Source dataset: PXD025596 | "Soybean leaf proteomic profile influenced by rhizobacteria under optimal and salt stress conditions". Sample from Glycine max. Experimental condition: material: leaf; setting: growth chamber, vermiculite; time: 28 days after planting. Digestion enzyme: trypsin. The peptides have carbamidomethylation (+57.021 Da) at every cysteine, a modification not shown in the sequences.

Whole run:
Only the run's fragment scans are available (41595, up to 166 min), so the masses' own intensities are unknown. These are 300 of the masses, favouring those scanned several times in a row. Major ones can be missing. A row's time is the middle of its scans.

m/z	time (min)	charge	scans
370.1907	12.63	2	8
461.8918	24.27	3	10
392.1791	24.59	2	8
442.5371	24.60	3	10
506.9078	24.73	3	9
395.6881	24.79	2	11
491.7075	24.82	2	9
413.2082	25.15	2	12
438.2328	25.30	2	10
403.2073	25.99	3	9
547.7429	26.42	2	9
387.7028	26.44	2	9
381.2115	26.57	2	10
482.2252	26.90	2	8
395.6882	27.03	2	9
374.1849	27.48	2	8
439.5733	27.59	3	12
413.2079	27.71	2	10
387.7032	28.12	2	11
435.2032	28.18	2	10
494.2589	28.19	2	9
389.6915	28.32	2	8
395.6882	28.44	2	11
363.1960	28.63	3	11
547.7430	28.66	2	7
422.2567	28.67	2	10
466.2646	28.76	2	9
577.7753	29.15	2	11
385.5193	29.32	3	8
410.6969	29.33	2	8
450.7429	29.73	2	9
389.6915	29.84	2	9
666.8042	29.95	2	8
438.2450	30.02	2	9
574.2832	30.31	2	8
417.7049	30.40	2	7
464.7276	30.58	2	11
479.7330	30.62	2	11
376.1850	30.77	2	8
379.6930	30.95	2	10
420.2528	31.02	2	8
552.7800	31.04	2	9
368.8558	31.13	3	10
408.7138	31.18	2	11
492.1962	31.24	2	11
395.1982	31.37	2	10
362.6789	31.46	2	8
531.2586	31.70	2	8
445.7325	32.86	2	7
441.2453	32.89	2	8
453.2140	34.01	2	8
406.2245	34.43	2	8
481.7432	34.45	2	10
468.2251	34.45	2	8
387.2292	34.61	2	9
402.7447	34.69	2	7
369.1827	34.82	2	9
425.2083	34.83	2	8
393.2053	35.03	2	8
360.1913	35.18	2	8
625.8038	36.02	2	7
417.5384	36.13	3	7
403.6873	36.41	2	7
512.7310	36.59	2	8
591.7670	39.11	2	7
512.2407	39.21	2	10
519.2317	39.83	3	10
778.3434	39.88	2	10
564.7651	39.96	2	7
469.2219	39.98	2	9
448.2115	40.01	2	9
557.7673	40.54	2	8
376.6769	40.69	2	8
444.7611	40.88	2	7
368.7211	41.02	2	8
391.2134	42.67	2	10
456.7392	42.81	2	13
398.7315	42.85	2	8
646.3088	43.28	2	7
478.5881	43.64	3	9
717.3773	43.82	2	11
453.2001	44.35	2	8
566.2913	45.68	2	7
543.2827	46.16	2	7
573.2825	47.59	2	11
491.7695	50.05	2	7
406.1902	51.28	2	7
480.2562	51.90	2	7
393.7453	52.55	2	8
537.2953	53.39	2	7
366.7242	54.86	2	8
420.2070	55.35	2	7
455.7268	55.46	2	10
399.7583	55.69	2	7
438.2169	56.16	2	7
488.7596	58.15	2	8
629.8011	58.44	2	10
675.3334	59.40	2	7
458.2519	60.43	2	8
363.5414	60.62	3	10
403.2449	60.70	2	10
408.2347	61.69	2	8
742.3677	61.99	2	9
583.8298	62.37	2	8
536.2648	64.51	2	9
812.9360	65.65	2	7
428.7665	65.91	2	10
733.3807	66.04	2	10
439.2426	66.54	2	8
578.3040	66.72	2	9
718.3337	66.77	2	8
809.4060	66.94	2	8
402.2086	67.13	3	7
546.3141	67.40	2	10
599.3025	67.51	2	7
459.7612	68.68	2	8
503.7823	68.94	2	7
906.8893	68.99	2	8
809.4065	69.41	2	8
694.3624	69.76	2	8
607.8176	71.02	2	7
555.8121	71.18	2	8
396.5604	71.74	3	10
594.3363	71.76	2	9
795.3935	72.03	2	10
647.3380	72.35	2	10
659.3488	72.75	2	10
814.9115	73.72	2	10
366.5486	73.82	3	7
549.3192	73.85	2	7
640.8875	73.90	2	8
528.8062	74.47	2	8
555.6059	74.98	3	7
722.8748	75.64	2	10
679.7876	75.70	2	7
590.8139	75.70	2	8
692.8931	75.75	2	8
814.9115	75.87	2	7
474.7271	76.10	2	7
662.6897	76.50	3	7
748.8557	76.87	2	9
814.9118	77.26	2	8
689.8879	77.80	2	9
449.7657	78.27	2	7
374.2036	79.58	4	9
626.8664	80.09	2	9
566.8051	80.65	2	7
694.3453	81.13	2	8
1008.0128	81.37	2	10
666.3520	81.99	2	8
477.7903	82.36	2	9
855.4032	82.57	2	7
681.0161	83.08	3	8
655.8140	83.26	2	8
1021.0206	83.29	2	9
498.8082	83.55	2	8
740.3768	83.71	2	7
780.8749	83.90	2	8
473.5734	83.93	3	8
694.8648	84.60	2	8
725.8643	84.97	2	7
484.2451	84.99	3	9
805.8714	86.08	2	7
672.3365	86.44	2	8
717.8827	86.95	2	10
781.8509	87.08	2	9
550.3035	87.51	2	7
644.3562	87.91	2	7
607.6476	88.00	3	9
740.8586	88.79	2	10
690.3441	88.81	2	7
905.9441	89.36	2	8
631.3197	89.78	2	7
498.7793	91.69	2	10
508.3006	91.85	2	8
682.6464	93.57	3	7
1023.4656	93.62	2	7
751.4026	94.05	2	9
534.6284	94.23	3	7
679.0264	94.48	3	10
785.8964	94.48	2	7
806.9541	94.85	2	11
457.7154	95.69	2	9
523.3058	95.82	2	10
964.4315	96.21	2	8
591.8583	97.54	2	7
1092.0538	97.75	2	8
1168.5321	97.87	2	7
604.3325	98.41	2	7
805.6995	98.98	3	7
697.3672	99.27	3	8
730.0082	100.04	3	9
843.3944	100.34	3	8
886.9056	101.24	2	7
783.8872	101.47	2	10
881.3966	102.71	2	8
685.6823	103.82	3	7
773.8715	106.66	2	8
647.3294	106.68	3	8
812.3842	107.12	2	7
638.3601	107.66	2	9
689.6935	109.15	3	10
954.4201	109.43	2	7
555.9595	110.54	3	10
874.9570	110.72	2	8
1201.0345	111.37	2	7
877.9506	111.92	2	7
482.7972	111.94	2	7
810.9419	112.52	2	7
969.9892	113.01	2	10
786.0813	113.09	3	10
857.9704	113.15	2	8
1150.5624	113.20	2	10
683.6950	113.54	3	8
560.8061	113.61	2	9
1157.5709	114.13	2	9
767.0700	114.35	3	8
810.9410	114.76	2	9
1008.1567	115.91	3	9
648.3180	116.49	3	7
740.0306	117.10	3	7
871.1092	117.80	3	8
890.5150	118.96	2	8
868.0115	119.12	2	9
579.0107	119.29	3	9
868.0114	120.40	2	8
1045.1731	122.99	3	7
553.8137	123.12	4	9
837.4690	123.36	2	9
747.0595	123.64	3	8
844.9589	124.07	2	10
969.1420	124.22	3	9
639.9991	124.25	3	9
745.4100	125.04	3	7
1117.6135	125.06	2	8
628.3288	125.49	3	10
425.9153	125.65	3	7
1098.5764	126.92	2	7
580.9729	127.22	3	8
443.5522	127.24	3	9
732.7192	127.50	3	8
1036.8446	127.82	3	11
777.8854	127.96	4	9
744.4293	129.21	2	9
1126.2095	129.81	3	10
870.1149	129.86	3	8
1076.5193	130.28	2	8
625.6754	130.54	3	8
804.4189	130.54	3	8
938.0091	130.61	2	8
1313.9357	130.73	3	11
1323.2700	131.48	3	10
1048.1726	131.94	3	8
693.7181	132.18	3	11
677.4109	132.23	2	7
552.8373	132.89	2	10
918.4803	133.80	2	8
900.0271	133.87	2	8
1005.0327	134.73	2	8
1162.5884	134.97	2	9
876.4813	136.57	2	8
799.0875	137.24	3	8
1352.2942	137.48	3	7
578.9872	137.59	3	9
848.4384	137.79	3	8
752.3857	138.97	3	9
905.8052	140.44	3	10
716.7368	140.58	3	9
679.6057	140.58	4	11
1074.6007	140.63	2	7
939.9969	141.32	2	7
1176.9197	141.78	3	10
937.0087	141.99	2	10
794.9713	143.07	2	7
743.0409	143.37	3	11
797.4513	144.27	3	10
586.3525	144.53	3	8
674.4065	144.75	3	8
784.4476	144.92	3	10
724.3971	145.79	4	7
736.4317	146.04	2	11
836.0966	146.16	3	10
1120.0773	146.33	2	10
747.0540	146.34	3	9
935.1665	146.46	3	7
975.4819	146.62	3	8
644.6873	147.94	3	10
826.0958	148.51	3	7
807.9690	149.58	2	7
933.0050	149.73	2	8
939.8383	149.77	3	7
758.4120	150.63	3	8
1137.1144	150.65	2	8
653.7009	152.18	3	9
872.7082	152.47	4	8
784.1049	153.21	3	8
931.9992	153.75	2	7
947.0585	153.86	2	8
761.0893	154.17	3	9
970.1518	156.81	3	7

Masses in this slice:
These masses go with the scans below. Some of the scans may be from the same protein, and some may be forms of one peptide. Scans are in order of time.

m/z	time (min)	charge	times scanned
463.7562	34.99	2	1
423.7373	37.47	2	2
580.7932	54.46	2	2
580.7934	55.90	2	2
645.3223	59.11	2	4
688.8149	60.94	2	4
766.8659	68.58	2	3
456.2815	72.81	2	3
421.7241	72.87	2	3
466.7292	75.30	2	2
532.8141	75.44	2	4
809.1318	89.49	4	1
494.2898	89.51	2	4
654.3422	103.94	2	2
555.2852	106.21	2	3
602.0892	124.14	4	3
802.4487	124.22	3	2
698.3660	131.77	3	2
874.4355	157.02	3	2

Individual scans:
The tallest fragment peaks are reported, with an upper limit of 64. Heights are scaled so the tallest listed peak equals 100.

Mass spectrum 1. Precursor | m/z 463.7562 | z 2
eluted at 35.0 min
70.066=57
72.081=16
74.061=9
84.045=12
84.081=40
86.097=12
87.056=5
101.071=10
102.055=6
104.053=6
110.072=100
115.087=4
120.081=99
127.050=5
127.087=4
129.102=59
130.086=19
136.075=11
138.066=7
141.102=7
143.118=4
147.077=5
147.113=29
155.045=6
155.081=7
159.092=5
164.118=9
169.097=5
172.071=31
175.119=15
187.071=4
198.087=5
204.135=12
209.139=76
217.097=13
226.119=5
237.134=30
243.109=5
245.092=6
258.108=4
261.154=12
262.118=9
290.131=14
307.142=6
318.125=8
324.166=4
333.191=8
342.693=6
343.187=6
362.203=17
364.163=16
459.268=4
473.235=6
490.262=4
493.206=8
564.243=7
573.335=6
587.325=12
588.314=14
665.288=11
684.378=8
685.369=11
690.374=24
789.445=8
Peak labels: 147.113: y1; 204.135: y2; 261.154: y3; 362.203: y4; 490.262: y5; 690.374: y7; 789.445: y8; 237.134: b2; 324.166: b3; 129.102: y1-H2O; 130.086: y1-NH3; 473.235: y5-NH3; 209.139: a2; 72.081: imm(V); 74.061: imm(T); 84.045: imm(Q-NH3); 84.081: imm(K-NH3); 86.097: imm(L/I); 101.071: imm(Q); 110.072: imm(H)
Peptide: HVSLQTGGK
Confidence: 0.99
Other possibilities: none

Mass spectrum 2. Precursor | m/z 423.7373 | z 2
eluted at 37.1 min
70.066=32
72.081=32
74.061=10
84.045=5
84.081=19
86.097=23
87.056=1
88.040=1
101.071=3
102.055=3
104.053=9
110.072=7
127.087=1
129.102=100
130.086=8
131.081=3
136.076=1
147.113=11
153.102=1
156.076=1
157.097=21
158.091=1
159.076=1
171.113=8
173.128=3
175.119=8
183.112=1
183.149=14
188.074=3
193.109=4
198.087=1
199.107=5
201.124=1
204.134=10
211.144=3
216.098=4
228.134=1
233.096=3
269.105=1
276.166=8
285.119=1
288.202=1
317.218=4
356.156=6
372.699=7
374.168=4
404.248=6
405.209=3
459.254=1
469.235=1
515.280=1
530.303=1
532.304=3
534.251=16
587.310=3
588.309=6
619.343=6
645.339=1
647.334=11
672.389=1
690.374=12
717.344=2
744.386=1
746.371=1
Peak labels: 147.113: y1; 204.134: y2; 317.218: y3; 404.248: y4; 532.304: y5; 619.343: y6; 690.374: y7; 157.097: b2; 228.134: b3; 130.086: y1-NH3; 515.280: y5-NH3; 129.102: a2; 131.081: internal-AS-CO; 159.076: internal-AS; 171.113: internal-VA; 173.128: internal-SI-CO; 183.112: internal-SI-H2O; 198.087: internal-SQ-H2O; 201.124: internal-SI; 216.098: internal-SQ; 374.168: internal-ASQS; 72.081: imm(V); 84.045: imm(Q-NH3); 84.081: imm(K-NH3); 86.097: imm(L/I); 101.071: imm(Q)
Peptide: GVASQSIGK
Confidence: 0.50
Other possibilities: GVASQSLGK - 0.50
Apparently also in the isolation window: TPIEETR/2 at m/z 423.22, with 175.119: y1; 199.107: b2; 276.166: y2; 405.209: y3; 534.251: y4; 647.334: y5; 744.386: y6

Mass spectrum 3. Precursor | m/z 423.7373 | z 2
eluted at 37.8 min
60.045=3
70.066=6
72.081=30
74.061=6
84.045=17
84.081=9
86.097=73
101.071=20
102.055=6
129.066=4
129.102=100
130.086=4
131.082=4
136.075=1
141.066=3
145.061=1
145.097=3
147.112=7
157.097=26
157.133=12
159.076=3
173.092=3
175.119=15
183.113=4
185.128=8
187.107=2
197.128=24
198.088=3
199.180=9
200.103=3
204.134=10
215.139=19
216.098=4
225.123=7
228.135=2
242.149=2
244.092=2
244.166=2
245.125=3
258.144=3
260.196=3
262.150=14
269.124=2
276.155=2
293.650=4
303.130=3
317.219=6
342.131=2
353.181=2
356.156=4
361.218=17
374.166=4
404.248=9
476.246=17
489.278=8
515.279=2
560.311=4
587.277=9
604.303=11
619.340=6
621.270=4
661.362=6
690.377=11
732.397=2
Peak labels: 147.112: y1; 204.134: y2; 317.219: y3; 404.248: y4; 619.340: y6; 690.377: y7; 157.097: b2; 228.135: b3; 130.086: y1-NH3; 187.107: y2-NH3; 515.279: y5-NH3; 258.144: y5-NH3(2+); 129.102: a2; 131.082: internal-AS-CO; 141.066: internal-AS-H2O; 159.076: internal-AS; 198.088: internal-SQ-H2O; 216.098: internal-SQ; 303.130: internal-SQS; 374.166: internal-ASQS; 60.045: imm(S); 72.081: imm(V); 84.045: imm(Q-NH3); 84.081: imm(K-NH3); 86.097: imm(L/I); 101.071: imm(Q)
Peptide: GVASQSIGK
Confidence: 0.50
Other possibilities: GVASQSLGK - 0.50

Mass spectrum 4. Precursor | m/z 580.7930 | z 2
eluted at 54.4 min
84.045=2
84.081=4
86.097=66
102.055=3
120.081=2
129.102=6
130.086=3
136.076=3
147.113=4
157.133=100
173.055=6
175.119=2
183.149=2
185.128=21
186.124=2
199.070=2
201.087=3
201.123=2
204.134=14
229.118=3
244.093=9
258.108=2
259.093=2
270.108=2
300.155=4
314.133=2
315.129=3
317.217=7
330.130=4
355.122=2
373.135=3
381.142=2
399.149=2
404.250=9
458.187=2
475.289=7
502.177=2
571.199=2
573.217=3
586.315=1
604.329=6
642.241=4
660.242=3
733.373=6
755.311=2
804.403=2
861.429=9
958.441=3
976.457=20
Peak labels: 147.113: y1; 204.134: y2; 317.217: y3; 404.250: y4; 475.289: y5; 604.329: y6; 733.373: y7; 804.403: y8; 861.429: y9; 976.457: y10; 185.128: b2; 300.155: b3; 129.102: y1-H2O; 130.086: y1-NH3; 186.124: y2-H2O; 586.315: y6-H2O; 958.441: y10-H2O; 157.133: a2; 173.055: internal-DG; 201.087: internal-AE; 201.123: internal-SL; 229.118: internal-ID; 244.093: internal-DGA; 258.108: internal-GAE; 259.093: internal-EE; 330.130: internal-AEE; 373.135: internal-DGAE; 84.045: imm(E-H2O); 84.081: imm(K-NH3); 86.097: imm(L/I); 102.055: imm(E)
Peptide: AIDGAEEASLGK
Confidence: 0.50
Other possibilities: AIDGAEEASIGK - 0.50

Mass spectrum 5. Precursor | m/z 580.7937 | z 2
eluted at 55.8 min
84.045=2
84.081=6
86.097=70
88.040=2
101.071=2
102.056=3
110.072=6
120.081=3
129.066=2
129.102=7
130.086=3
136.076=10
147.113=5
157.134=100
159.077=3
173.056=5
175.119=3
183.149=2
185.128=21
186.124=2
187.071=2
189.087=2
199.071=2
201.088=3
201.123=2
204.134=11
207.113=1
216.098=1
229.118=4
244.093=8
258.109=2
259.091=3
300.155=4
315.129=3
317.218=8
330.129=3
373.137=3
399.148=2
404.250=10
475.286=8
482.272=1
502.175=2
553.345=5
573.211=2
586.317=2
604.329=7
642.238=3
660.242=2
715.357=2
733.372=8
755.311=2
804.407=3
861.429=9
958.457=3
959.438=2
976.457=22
Peak labels: 147.113: y1; 204.134: y2; 317.218: y3; 404.250: y4; 475.286: y5; 604.329: y6; 733.372: y7; 804.407: y8; 861.429: y9; 976.457: y10; 185.128: b2; 300.155: b3; 129.102: y1-H2O; 130.086: y1-NH3; 186.124: y2-H2O; 586.317: y6-H2O; 715.357: y7-H2O; 959.438: y10-NH3; 157.134: a2; 101.071: internal-GA-CO; 129.066: internal-GA; 159.077: internal-AS; 173.056: internal-DG; 201.088: internal-AE; 201.123: internal-SL; 229.118: internal-ID; 244.093: internal-DGA; 258.109: internal-GAE; 259.091: internal-EE; 330.129: internal-AEE; 373.137: internal-DGAE; 84.045: imm(E-H2O); 84.081: imm(K-NH3); 86.097: imm(L/I); 88.040: imm(D); 102.056: imm(E)
Peptide: AIDGAEEASLGK
Confidence: 0.50
Other possibilities: AIDGAEEASIGK - 0.50

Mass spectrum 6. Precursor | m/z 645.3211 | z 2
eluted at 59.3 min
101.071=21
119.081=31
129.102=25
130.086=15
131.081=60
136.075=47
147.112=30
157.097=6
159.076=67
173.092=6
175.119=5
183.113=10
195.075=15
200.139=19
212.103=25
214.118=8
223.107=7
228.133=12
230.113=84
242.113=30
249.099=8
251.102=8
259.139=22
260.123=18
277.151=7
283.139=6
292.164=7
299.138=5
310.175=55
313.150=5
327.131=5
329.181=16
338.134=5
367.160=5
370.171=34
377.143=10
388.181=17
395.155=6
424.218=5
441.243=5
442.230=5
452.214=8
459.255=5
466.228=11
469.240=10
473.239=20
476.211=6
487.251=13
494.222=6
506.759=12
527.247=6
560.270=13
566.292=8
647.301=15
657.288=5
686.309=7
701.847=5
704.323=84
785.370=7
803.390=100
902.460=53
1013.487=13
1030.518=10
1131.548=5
Peak labels: 147.112: y1; 310.175: y2; 473.239: y3; 560.270: y4; 647.301: y5; 704.323: y6; 803.390: y7; 902.460: y8; 1030.518: y9; 566.292: y10(2+); 159.076: b2; 260.123: b3; 388.181: b4; 487.251: b5; 129.102: y1-H2O; 130.086: y1-NH3; 292.164: y2-H2O; 686.309: y6-H2O; 1013.487: y9-NH3; 506.759: y9-H2O(2+); 242.113: b3-H2O; 370.171: b4-H2O; 469.240: b5-H2O; 131.081: a2; 459.255: a5; 157.097: internal-VG; 173.092: internal-AT; 200.139: internal-QV-CO; 212.103: internal-TQ-H2O; 223.107: internal-SY-CO; 228.133: internal-QV; 230.113: internal-TQ; 251.102: internal-SY; 299.138: internal-YY-CO; 327.131: internal-YY; 329.181: internal-TQV; 338.134: internal-SSY; 395.155: internal-GSSY; 101.071: imm(Q); 136.075: imm(Y)
Peptide: SATQVVGSSYYK
Confidence: 0.99
Other possibilities: none

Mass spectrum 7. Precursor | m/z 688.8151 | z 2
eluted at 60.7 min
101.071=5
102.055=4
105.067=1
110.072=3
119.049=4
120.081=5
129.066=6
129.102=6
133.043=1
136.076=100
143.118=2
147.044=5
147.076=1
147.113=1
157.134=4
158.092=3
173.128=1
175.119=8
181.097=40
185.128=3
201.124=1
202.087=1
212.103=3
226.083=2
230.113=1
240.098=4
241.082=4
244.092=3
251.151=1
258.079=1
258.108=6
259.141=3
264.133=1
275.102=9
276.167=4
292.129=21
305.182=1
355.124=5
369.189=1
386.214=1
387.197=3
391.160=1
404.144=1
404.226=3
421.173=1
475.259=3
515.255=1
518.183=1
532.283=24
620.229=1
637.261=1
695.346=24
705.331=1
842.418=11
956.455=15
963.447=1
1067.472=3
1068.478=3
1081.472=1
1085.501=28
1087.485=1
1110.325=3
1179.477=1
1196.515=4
Peak labels: 175.119: y1; 276.167: y2; 404.226: y3; 475.259: y4; 532.283: y5; 695.346: y6; 842.418: y7; 956.455: y8; 1085.501: y9; 292.129: b2; 421.173: b3; 158.092: y1-NH3; 259.141: y2-NH3; 386.214: y3-H2O; 387.197: y3-NH3; 515.255: y5-NH3; 1068.478: y9-NH3; 275.102: b2-NH3; 404.144: b3-NH3; 518.183: b4-NH3; 264.133: a2; 129.066: internal-GA; 212.103: internal-QT-H2O; 226.083: internal-EN-H2O; 230.113: internal-QT; 240.098: internal-QE-H2O; 244.092: internal-EN; 258.108: internal-QE; 391.160: internal-ENF; 101.071: imm(Q); 102.055: imm(E); 120.081: imm(F); 136.076: imm(Y)
Peptide: YQENFYGAQTR
Confidence: 0.99
Other possibilities: none

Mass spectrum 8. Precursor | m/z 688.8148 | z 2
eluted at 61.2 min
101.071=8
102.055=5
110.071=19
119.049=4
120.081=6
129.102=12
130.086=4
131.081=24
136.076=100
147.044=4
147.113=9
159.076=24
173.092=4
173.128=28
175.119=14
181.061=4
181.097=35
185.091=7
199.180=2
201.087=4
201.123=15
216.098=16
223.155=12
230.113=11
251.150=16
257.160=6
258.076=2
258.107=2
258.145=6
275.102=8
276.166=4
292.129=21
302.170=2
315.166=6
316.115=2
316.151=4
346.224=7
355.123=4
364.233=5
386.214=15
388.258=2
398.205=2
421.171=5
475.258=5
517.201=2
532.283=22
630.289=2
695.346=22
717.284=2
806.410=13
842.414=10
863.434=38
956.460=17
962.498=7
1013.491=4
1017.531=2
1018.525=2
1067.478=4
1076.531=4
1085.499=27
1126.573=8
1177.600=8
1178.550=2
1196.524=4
The same precursor as scan 7 and at about the same time. The peaks in common include scan 7's y1, y2, y4, y5, y6, y7, y8 and y9.
Peak labels: 175.119: y1; 276.166: y2; 475.258: y4; 532.283: y5; 695.346: y6; 842.414: y7; 956.460: y8; 1085.499: y9; 292.129: b2; 421.171: b3; 386.214: y3-H2O; 1196.524: y10-NH3; 275.102: b2-NH3; 517.201: b4-H2O; 230.113: internal-QT; 258.107: internal-QE; 101.071: imm(Q); 102.055: imm(E); 120.081: imm(F); 136.076: imm(Y)
Peptide: YQENFYGAQTR
Confidence: 0.99
Other possibilities: none
Apparently also in the isolation window: TVTNVGPANSVYR/2 at m/z 689.36, with 201.123: b2; 302.170: b3; 806.410: y7; 863.434: y8; 962.498: y9; 1177.600: y11

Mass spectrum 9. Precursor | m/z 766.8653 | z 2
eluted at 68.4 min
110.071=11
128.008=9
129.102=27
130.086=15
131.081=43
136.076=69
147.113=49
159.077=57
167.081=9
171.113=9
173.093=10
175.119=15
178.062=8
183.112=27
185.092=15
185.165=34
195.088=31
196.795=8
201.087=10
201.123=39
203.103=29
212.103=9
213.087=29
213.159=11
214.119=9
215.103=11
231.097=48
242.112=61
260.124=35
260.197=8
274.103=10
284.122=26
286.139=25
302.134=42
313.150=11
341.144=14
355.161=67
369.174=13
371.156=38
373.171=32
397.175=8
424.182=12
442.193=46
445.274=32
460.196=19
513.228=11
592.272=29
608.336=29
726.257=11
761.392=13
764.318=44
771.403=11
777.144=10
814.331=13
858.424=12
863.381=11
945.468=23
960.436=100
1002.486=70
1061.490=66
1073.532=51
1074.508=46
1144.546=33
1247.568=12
Peak labels: 147.113: y1; 260.197: y2; 445.274: y4; 608.336: y5; 771.403: y6; 858.424: y7; 945.468: y8; 1002.486: y9; 1073.532: y10; 1144.546: y11; 159.077: b2; 260.124: b3; 129.102: y1-H2O; 130.086: y1-NH3; 242.112: b3-H2O; 371.156: b4-H2O; 442.193: b5-H2O; 513.228: b6-H2O; 131.081: a2; 173.093: internal-AT; 201.087: internal-EA; 203.103: internal-TE-CO; 213.087: internal-TE-H2O; 231.097: internal-TE; 284.122: internal-ATE-H2O; 302.134: internal-ATE; 136.076: imm(Y)
Peptide: SATEAAGSSYYNAIK
Confidence: 0.99
Other possibilities: none
Apparently also in the isolation window: GDISVTPVGDGCEVK/2 at m/z 766.87, with 286.139: b3; 373.171: b4; 592.272: y5; 1061.490: y10

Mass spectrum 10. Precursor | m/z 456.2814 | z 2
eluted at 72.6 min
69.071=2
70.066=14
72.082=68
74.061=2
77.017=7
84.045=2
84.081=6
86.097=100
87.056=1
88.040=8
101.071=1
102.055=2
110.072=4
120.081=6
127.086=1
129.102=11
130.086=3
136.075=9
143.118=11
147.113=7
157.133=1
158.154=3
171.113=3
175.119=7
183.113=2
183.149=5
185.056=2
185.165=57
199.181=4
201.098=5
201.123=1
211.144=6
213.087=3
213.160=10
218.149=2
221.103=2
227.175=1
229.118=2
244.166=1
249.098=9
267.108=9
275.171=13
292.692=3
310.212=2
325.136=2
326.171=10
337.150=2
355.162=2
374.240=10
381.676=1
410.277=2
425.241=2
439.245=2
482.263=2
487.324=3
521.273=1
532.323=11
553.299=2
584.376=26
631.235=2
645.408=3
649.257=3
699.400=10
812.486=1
Peak labels: 147.113: y1; 218.149: y2; 275.171: y3; 374.240: y4; 487.324: y5; 244.166: y5(2+); 584.376: y6; 292.692: y6(2+); 699.400: y7; 812.486: y8; 213.160: b2; 425.241: b4; 129.102: y1-H2O; 130.086: y1-NH3; 201.123: y2-NH3; 185.165: a2; 183.149: internal-PL-CO; 211.144: internal-PL; 213.087: internal-DP; 229.118: internal-ID; 310.212: internal-PLV; 326.171: internal-IDP; 70.066: imm(P); 72.082: imm(V); 84.081: imm(K-NH3); 86.097: imm(L/I); 88.040: imm(D)
Peptide: VIDPLVGAK
Confidence: 0.99
Other possibilities: none

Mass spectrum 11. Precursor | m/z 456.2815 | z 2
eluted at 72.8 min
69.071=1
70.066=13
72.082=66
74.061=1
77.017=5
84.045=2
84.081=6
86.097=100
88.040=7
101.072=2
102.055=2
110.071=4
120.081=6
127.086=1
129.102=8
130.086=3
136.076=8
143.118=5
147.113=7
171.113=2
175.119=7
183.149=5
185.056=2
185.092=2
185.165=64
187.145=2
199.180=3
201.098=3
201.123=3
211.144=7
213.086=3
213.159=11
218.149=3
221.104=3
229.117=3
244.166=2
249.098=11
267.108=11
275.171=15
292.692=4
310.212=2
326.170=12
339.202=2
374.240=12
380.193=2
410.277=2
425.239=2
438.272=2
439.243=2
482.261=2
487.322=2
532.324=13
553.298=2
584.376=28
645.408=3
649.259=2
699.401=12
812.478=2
The same precursor as scan 10 and at about the same time. Shared peaks include that scan's y2, y3, y4, y5, y5(2+), y6, y6(2+) and y7.
Peak labels: 147.113: y1; 218.149: y2; 275.171: y3; 374.240: y4; 487.322: y5; 244.166: y5(2+); 584.376: y6; 292.692: y6(2+); 699.401: y7; 213.159: b2; 425.239: b4; 129.102: y1-H2O; 130.086: y1-NH3; 201.123: y2-NH3; 185.165: a2; 183.149: internal-PL-CO; 185.092: internal-DP-CO; 211.144: internal-PL; 213.086: internal-DP; 229.117: internal-ID; 310.212: internal-PLV; 326.170: internal-IDP; 438.272: internal-PLVGA; 70.066: imm(P); 72.082: imm(V); 84.081: imm(K-NH3); 86.097: imm(L/I); 88.040: imm(D)
Peptide: VIDPLVGAK
Confidence: 0.99
Other possibilities: none

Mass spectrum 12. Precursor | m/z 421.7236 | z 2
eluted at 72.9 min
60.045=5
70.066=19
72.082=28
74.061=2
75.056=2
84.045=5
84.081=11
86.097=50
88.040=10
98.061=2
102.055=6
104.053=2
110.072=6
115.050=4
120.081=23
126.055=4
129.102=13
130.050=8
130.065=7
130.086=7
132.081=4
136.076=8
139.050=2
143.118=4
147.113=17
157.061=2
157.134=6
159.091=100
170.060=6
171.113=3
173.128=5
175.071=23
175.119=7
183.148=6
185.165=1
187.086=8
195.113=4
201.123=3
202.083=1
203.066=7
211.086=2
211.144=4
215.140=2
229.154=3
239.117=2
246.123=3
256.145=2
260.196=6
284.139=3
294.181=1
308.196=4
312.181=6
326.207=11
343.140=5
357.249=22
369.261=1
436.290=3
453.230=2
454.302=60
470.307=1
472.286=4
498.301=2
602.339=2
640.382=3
Peak labels: 147.113: y1; 260.196: y2; 357.249: y3; 454.302: y4; 640.382: y5; 203.066: b2; 129.102: y1-H2O; 130.086: y1-NH3; 436.290: y4-H2O; 312.181: y5-NH3(2+); 88.040: a1; 175.071: a2; 183.148: internal-PL-CO; 195.113: internal-PP; 211.144: internal-PL; 256.145: internal-WP-CO; 284.139: internal-WP; 308.196: internal-PPL; 60.045: imm(S); 70.066: imm(P); 84.081: imm(K-NH3); 86.097: imm(L/I); 159.091: imm(W)
Peptide: DSWPPLK
Confidence: 0.98
Other possibilities: none

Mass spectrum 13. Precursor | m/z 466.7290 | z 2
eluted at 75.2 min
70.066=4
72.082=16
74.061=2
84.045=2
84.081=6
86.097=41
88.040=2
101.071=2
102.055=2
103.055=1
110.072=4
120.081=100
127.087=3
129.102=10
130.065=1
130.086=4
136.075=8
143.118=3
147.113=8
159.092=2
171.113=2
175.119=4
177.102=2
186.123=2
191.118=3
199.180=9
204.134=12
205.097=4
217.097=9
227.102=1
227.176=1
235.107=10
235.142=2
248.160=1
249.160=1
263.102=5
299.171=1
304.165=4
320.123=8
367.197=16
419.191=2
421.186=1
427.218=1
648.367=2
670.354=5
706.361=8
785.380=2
Peak labels: 147.113: y1; 204.134: y2; 367.197: y3; 670.354: y6; 785.380: y7; 263.102: b2; 320.123: b3; 129.102: y1-H2O; 130.086: y1-NH3; 186.123: y2-H2O; 235.107: a2; 177.102: internal-GF-CO; 205.097: internal-GF; 304.165: internal-GFV; 419.191: internal-DGFV; 72.082: imm(V); 84.081: imm(K-NH3); 88.040: imm(D); 120.081: imm(F); 136.075: imm(Y)
Peptide: FDGFVYGK
Confidence: 0.99
Other possibilities: none

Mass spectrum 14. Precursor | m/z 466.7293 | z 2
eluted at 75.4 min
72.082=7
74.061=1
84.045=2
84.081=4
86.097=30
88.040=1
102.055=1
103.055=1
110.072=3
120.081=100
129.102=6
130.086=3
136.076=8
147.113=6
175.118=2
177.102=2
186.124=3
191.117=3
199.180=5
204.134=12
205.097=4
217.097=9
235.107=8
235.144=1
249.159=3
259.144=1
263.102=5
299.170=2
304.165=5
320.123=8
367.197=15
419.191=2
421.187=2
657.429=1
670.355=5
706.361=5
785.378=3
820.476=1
The same precursor as scan 13 and at about the same time. Recurring here: that scan's b2, b3, y1, y2, y3, y6 and y7.
Peak labels: 147.113: y1; 204.134: y2; 367.197: y3; 670.355: y6; 785.378: y7; 263.102: b2; 320.123: b3; 129.102: y1-H2O; 130.086: y1-NH3; 186.124: y2-H2O; 235.107: a2; 177.102: internal-GF-CO; 205.097: internal-GF; 304.165: internal-GFV; 419.191: internal-DGFV; 72.082: imm(V); 84.081: imm(K-NH3); 88.040: imm(D); 120.081: imm(F); 136.076: imm(Y)
Peptide: FDGFVYGK
Confidence: 0.99
Other possibilities: none

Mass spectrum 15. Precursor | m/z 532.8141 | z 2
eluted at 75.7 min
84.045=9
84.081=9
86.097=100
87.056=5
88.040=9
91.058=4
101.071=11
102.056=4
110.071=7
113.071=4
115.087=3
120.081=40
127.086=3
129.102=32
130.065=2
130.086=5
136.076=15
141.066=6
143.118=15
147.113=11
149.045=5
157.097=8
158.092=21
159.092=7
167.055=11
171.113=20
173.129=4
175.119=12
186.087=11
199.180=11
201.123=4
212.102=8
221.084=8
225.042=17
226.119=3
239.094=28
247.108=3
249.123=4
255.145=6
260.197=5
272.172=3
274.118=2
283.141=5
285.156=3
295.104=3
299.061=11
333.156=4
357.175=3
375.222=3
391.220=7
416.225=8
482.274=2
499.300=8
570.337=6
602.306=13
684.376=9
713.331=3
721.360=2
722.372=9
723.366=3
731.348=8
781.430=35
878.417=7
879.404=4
Peak labels: 175.119: y1; 499.300: y4; 570.337: y5; 684.376: y6; 781.430: y7; 391.220: y7(2+); 171.113: b2; 158.092: y1-NH3; 482.274: y4-NH3; 143.118: a2; 283.141: internal-PNA; 86.097: imm(L/I); 87.056: imm(N)
Peptide: AVIPNAPNLR
Confidence: 0.99
Other possibilities: none
Apparently also in the isolation window: NAFEWGSPR/2 at m/z 532.25, with 186.087: b2; 272.172: y2; 333.156: b3; 416.225: y4; 602.306: y5; 731.348: y6; 878.417: y7

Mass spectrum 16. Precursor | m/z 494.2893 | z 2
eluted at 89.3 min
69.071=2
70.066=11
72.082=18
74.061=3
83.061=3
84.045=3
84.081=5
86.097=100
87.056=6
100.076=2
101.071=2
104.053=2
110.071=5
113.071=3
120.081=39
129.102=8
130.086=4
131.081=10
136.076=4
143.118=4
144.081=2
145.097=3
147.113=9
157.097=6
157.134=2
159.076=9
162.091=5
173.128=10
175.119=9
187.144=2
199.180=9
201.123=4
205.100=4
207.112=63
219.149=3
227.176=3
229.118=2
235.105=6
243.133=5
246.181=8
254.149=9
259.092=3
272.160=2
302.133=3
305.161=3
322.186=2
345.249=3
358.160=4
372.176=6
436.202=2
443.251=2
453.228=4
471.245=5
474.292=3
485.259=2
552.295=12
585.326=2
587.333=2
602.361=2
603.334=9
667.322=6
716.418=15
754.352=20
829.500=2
Peak labels: 147.113: y1; 246.181: y2; 345.249: y3; 474.292: y4; 603.334: y5; 716.418: y6; 829.500: y7; 159.076: b2; 272.160: b3; 129.102: y1-H2O; 130.086: y1-NH3; 585.326: y5-H2O; 254.149: b3-H2O; 131.081: a2; 358.160: internal-EEV; 372.176: internal-IEE; 443.251: internal-SIIE; 471.245: internal-IEEV; 485.259: internal-IIEE; 72.082: imm(V); 84.045: imm(E-H2O); 84.081: imm(K-NH3); 86.097: imm(L/I)
Peptide: ASIIEEVVK
Confidence: 0.99
Other possibilities: none
Apparently also in the isolation window: SFSDVMFR/2 at m/z 494.73, with 175.119: y1; 322.186: y2; 453.228: y3; 552.295: y4; 667.322: y5; 754.352: y6

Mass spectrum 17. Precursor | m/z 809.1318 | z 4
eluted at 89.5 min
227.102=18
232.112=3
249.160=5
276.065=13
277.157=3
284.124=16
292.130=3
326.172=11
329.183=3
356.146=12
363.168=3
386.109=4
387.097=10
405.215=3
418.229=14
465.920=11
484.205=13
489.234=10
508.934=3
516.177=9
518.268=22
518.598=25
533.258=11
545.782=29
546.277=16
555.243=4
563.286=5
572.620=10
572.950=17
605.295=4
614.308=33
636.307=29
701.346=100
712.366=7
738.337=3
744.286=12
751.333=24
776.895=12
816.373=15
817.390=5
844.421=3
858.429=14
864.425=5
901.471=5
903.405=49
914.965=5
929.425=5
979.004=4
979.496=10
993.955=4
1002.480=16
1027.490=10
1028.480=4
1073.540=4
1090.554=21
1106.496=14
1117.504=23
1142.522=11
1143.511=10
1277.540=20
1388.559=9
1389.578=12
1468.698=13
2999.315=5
Peak labels: 418.229: y4; 533.258: y5; 701.346: y7; 816.373: y8; 903.405: y9; 1002.480: y10; 1117.504: y11; 1277.540: y12; 1090.554: b9; 545.782: b9(2+); 614.308: b10(2+); 712.366: b12(2+); 776.895: b13(2+); 518.268: b13(3+); 858.429: b14(2+); 572.620: b14(3+); 914.965: b15(2+); 979.004: b16(2+); 329.183: y3-H2O; 1388.559: y13-NH3; 751.333: y14-NH3(2+); 1073.540: b9-NH3; 605.295: b10-H2O(2+); 2999.315: b26-NH3; 249.160: internal-YI-CO; 276.065: internal-CD; 277.157: internal-YI; 284.124: internal-DPA; 326.172: internal-PVE; 405.215: internal-YIQ; 484.205: internal-PADAE; 489.234: internal-PVEY; 555.243: internal-PADAEA; 518.598: b13(3+) iso1; 572.950: b14(3+) iso1
Peptide: RPRPPWNADHPVEYIQCDVSDPADAEAK
Confidence: 0.99
Other possibilities: none

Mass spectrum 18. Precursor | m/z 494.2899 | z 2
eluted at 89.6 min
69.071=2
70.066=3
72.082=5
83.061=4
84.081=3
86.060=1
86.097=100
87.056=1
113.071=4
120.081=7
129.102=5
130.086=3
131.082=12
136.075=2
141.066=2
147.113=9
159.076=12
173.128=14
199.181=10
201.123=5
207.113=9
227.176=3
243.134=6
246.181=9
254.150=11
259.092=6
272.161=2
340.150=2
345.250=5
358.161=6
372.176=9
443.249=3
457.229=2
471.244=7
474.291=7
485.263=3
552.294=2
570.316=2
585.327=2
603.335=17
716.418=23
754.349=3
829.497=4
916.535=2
Same precursor as scan 16 and at about the same time. Recurring here: that scan's b3, y1, y2, y3, y4, y5, y6 and y7.
Peak labels: 147.113: y1; 246.181: y2; 345.250: y3; 474.291: y4; 603.335: y5; 716.418: y6; 829.497: y7; 916.535: y8; 159.076: b2; 272.161: b3; 129.102: y1-H2O; 130.086: y1-NH3; 585.327: y5-H2O; 141.066: b2-H2O; 254.150: b3-H2O; 131.082: a2; 173.128: internal-SI-CO; 199.181: internal-II-CO; 201.123: internal-SI; 227.176: internal-II; 243.134: internal-IE; 259.092: internal-EE; 340.150: internal-EEV-H2O; 358.161: internal-EEV; 372.176: internal-IEE; 443.249: internal-SIIE; 457.229: internal-EEVV; 471.244: internal-IEEV; 485.263: internal-IIEE; 72.082: imm(V); 84.081: imm(K-NH3); 86.097: imm(L/I)
Peptide: ASIIEEVVK
Confidence: 0.99
Other possibilities: none

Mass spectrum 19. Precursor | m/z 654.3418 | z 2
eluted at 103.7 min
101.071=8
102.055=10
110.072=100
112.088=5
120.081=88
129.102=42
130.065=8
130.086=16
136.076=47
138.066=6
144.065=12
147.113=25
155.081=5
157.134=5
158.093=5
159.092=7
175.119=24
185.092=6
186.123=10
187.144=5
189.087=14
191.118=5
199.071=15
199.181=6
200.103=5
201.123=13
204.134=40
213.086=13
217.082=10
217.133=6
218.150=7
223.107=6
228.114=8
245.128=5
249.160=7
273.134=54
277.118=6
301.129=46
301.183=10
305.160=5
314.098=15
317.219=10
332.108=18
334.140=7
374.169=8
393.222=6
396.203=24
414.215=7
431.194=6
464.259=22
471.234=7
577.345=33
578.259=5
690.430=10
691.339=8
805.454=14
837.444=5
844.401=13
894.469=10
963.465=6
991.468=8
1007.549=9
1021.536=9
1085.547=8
Peak labels: 147.113: y1; 204.134: y2; 317.219: y3; 837.444: y7; 894.469: y8; 1007.549: y9; 301.129: b2; 414.215: b3; 471.234: b4; 844.401: b7; 991.468: b8; 129.102: y1-H2O; 130.086: y1-NH3; 186.123: y2-H2O; 396.203: b3-H2O; 273.134: a2; 963.465: a8; 155.081: internal-GP; 217.133: internal-PF-CO; 245.128: internal-PF; 277.118: internal-FE; 374.169: internal-PFE; 431.194: internal-GPFE; 102.055: imm(E); 110.072: imm(H); 120.081: imm(F); 136.076: imm(Y)
Peptide: HYIGPFEFIGK
Confidence: 0.99
Other possibilities: none

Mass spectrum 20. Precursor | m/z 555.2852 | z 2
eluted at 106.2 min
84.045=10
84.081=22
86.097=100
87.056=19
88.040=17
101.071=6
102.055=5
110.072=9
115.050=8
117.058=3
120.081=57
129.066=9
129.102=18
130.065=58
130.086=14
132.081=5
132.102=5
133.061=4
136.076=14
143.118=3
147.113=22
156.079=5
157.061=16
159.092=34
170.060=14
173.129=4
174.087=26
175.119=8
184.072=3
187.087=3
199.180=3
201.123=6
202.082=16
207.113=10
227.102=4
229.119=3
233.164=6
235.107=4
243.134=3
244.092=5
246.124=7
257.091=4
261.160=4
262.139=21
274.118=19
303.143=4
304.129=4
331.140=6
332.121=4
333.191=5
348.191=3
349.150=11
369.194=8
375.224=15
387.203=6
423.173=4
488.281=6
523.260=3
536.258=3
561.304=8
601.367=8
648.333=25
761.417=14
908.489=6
Peak labels: 147.113: y1; 262.139: y2; 375.224: y3; 561.304: y4; 648.333: y5; 761.417: y6; 908.489: y7; 202.082: b2; 349.150: b3; 129.102: y1-H2O; 130.086: y1-NH3; 184.072: b2-H2O; 331.140: b3-H2O; 332.121: b3-NH3; 87.056: a1; 174.087: a2; 173.129: internal-IS-CO; 201.123: internal-IS; 207.113: internal-SF-CO; 229.119: internal-ID; 233.164: internal-FI-CO; 235.107: internal-SF; 246.124: internal-SW-CO; 261.160: internal-FI; 274.118: internal-SW; 348.191: internal-SFI; 369.194: internal-ISW-H2O; 387.203: internal-ISW; 84.081: imm(K-NH3); 86.097: imm(L/I); 88.040: imm(D); 120.081: imm(F); 159.092: imm(W)
Peptide: NSFISWIDK
Confidence: 0.99
Other possibilities: none

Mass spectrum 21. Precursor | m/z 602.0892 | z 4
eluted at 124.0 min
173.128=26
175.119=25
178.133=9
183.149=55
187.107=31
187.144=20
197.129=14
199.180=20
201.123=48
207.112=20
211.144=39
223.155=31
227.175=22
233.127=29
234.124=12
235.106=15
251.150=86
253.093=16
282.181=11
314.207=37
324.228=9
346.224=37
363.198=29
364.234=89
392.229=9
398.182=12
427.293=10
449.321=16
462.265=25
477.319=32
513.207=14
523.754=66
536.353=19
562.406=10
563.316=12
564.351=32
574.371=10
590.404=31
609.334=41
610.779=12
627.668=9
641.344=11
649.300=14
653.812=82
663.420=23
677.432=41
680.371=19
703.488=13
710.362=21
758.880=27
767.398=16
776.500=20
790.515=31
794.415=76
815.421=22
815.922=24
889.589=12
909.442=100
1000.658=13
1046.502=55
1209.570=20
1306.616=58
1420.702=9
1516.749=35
Peak labels: 175.119: y1; 363.198: y3; 462.265: y4; 609.334: y5; 680.371: y6; 794.415: y7; 909.442: y8; 1046.502: y9; 523.754: y9(2+); 1209.570: y10; 1306.616: y11; 653.812: y11(2+); 1516.749: y13; 758.880: y13(2+); 815.421: y14(2+); 187.107: b2; 663.420: b6; 776.500: b7; 889.589: b8; 282.181: b3-H2O; 173.128: internal-SL-CO; 183.149: internal-LP-CO; 199.180: internal-LL-CO; 201.123: internal-SL; 211.144: internal-LP; 223.155: internal-LH-CO; 227.175: internal-LL; 251.150: internal-LH; 253.093: internal-HD; 314.207: internal-SLL; 324.228: internal-LLP; 364.234: internal-LLH; 398.182: internal-PYH; 427.293: internal-SLLL; 477.319: internal-LLLH; 513.207: internal-PYHD; 815.922: y14(2+) iso1
Peptide: VSLLLHLLPLPYHDNAFVTSR
Confidence: 0.99
Other possibilities: none

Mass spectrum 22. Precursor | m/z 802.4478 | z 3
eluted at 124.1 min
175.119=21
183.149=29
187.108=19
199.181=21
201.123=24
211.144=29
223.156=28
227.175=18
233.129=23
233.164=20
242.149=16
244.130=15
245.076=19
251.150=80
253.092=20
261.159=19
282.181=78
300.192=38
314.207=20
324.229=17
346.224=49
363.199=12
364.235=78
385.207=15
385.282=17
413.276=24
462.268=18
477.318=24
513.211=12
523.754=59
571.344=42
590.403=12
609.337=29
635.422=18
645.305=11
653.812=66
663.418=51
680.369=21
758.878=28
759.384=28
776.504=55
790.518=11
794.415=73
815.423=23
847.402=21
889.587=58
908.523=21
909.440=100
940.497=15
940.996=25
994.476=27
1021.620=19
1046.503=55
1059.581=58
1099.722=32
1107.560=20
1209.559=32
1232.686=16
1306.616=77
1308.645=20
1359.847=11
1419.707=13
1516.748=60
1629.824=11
Same neutral mass as scan 21, at another charge and at about the same time. Recurring here: that scan's y9, y9(2+), y10, y11, y11(2+), y13, y13(2+) and y14(2+).
Peak labels: 175.119: y1; 363.199: y3; 462.268: y4; 609.337: y5; 680.369: y6; 794.415: y7; 909.440: y8; 1046.503: y9; 523.754: y9(2+); 1209.559: y10; 1306.616: y11; 653.812: y11(2+); 1419.707: y12; 1516.748: y13; 758.878: y13(2+); 1629.824: y14; 815.423: y14(2+); 940.497: y16(2+); 187.108: b2; 300.192: b3; 413.276: b4; 663.418: b6; 776.504: b7; 889.587: b8; 1099.722: b10; 1359.847: b12; 645.305: y11-NH3(2+); 282.181: b3-H2O; 385.282: a4; 635.422: a6; 183.149: internal-LP-CO; 199.181: internal-LL-CO; 201.123: internal-SL; 211.144: internal-LP; 223.156: internal-LH-CO; 227.175: internal-LL; 251.150: internal-LH; 253.092: internal-HD; 314.207: internal-SLL; 324.229: internal-LLP; 364.235: internal-LLH; 477.318: internal-LLLH; 513.211: internal-PYHD; 759.384: y13(2+) iso1; 940.996: y16(2+) iso1
Peptide: VSLLLHLLPLPYHDNAFVTSR
Confidence: 0.99
Other possibilities: none

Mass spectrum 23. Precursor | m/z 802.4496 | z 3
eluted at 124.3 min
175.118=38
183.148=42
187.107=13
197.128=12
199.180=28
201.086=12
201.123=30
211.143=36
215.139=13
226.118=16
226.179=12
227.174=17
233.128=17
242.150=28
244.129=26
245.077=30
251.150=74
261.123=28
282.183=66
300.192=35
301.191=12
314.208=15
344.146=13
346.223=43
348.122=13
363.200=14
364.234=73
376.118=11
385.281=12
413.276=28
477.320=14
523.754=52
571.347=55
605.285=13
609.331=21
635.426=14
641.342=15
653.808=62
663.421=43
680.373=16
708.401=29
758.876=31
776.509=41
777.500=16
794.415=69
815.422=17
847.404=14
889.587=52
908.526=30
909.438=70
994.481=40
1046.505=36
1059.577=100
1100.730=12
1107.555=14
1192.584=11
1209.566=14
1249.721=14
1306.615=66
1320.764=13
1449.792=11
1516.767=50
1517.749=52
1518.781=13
The same neutral mass as scan 21, in a different charge state and at about the same time. Shared peaks include scan 21's y9, y9(2+), y10, y11, y11(2+), y13, y13(2+) and y14(2+).
Peak labels: 175.118: y1; 363.200: y3; 609.331: y5; 680.373: y6; 794.415: y7; 909.438: y8; 1046.505: y9; 523.754: y9(2+); 1209.566: y10; 605.285: y10(2+); 1306.615: y11; 653.808: y11(2+); 1516.767: y13; 758.876: y13(2+); 815.422: y14(2+); 187.107: b2; 300.192: b3; 413.276: b4; 663.421: b6; 776.509: b7; 889.587: b8; 282.183: b3-H2O; 385.281: a4; 635.426: a6; 183.148: internal-LP-CO; 199.180: internal-LL-CO; 201.123: internal-SL; 211.143: internal-LP; 227.174: internal-LL; 233.128: internal-PY-CO; 251.150: internal-LH; 261.123: internal-PY; 314.208: internal-SLL; 364.234: internal-LLH; 477.320: internal-LLLH
Peptide: VSLLLHLLPLPYHDNAFVTSR
Confidence: 0.99
Other possibilities: none
Apparently also in the isolation window: AATMDEVLQEADIISLHPVLDK/3 at m/z 803.42, with 244.129: b3; 571.347: y5; 708.401: y6; 908.526: y8; 1249.721: y11; 1449.792: y13

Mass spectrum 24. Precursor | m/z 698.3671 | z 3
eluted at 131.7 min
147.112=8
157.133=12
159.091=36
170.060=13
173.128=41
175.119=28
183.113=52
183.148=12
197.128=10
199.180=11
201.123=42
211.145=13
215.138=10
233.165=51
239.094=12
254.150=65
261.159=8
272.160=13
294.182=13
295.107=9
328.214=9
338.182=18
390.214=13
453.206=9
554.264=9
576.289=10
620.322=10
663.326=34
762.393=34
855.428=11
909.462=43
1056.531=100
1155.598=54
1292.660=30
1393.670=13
Peak labels: 175.119: y1; 390.214: y3; 576.289: y4; 663.326: y5; 762.393: y6; 909.462: y7; 1056.531: y8; 1155.598: y9; 1292.660: y10; 201.123: b2; 272.160: b3; 183.113: b2-H2O; 254.150: b3-H2O; 173.128: a2; 197.128: internal-LT-H2O; 215.138: internal-LT; 338.182: internal-VTH; 159.091: imm(W)
Peptide: LSALTDVTHVFFVSWTNR
Confidence: 0.99
Other possibilities: none

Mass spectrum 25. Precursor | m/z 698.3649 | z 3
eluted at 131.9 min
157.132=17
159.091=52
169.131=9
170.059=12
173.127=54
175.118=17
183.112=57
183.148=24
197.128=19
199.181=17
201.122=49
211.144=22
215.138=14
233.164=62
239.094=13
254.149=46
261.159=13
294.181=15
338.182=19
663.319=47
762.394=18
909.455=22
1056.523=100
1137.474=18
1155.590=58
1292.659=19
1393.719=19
The same precursor as scan 24 and at about the same time. Recurring here: scan 24's b2, y1, y5, y6, y7, y8, y9 and y10.
Peak labels: 175.118: y1; 663.319: y5; 762.394: y6; 909.455: y7; 1056.523: y8; 1155.590: y9; 1292.659: y10; 201.122: b2; 183.112: b2-H2O; 254.149: b3-H2O; 173.127: a2; 197.128: internal-LT-H2O; 215.138: internal-LT; 338.182: internal-VTH; 159.091: imm(W)
Peptide: LSALTDVTHVFFVSWTNR
Confidence: 0.99
Other possibilities: none

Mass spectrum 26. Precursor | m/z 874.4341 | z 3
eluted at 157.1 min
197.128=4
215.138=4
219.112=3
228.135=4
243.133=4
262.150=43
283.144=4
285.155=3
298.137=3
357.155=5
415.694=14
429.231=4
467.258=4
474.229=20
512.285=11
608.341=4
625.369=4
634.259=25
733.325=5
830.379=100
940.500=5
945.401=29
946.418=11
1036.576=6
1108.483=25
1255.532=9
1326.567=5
Peak labels: 262.150: y2; 474.229: y4; 634.259: y5; 733.325: y6; 830.379: y7; 415.694: y7(2+); 945.401: y8; 1108.483: y9; 1255.532: y10; 1326.567: y11; 285.155: b3; 512.285: b5; 625.369: b6; 940.500: b9; 608.341: b6-NH3; 1036.576: b10-NH3; 197.128: internal-PV; 215.138: internal-IE-CO; 219.112: internal-AF; 228.135: internal-NL; 243.133: internal-IE; 357.155: internal-PVC; 429.231: internal-LDTV
Peptide: GNLNLLDTVLIEAFYDPVCPDSR
Confidence: 0.99
Other possibilities: none

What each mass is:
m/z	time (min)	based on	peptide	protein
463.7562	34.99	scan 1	HVSLQTGGK	PRISE-like Rossmann-fold domain-containing protein (I1K843)
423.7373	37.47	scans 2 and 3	GVASQSIGK (I or L uncertain)	Uncharacterized protein (K7LA74)
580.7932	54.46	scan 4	AIDGAEEASLGK (I or L uncertain)	Uncharacterized protein (K7LA74)
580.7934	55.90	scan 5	AIDGAEEASLGK (I or L uncertain)	Uncharacterized protein (K7LA74)
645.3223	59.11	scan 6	SATQVVGSSYYK	Uncharacterized protein (C6T172)
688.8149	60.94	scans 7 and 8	YQENFYGAQTR	Uncharacterized protein (C6T172)
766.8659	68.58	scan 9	SATEAAGSSYYNAIK	a variant or close relative of Uncharacterized protein (C6T172)
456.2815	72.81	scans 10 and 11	VIDPLVGAK	Uncharacterized protein (C6T172)
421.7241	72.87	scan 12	DSWPPLK	Uncharacterized protein (C6T172)
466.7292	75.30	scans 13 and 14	FDGFVYGK	Uncharacterized protein (C6T172)
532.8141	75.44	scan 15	AVIPNAPNLR	PRISE-like Rossmann-fold domain-containing protein (I1K843)
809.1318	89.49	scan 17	RPRPPWNADHPVEYIQCDVSDPADAEAK	PRISE-like Rossmann-fold domain-containing protein (I1K843)
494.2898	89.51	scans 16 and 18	ASIIEEVVK	Uncharacterized protein (C6T172)
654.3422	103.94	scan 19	HYIGPFEFIGK	PRISE-like Rossmann-fold domain-containing protein (I1K843)
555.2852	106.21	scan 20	NSFISWIDK	PRISE-like Rossmann-fold domain-containing protein (I1K843)
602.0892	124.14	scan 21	VSLLLHLLPLPYHDNAFVTSR	Uncharacterized protein (C6T172)
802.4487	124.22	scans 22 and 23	VSLLLHLLPLPYHDNAFVTSR	Uncharacterized protein (C6T172)
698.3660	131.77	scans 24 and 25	LSALTDVTHVFFVSWTNR	PRISE-like Rossmann-fold domain-containing protein (I1K843)
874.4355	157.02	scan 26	GNLNLLDTVLIEAFYDPVCPDSR	Uncharacterized protein (C6T172)

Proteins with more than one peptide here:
- Scans 1, 15, 17, 19, 20, 24 and 25: 6 peptides of PRISE-like Rossmann-fold domain-containing protein (LOC100813467, I1K843). These scans cover residues 64-109, 129-158 and 372-380 of its 388 residues.
- Scans 2, 3, 4 and 5: 2 peptides of Uncharacterized protein (LOC100795224, K7LA74). These scans cover residues 71-91 of its 105 residues.
- Scans 6, 7, 8, 9, 10, 11, 12, 13, 14, 16, 18, 21, 22, 23 and 26: 9 peptides of Uncharacterized protein (LOC100500267, C6T172) or of its close relatives.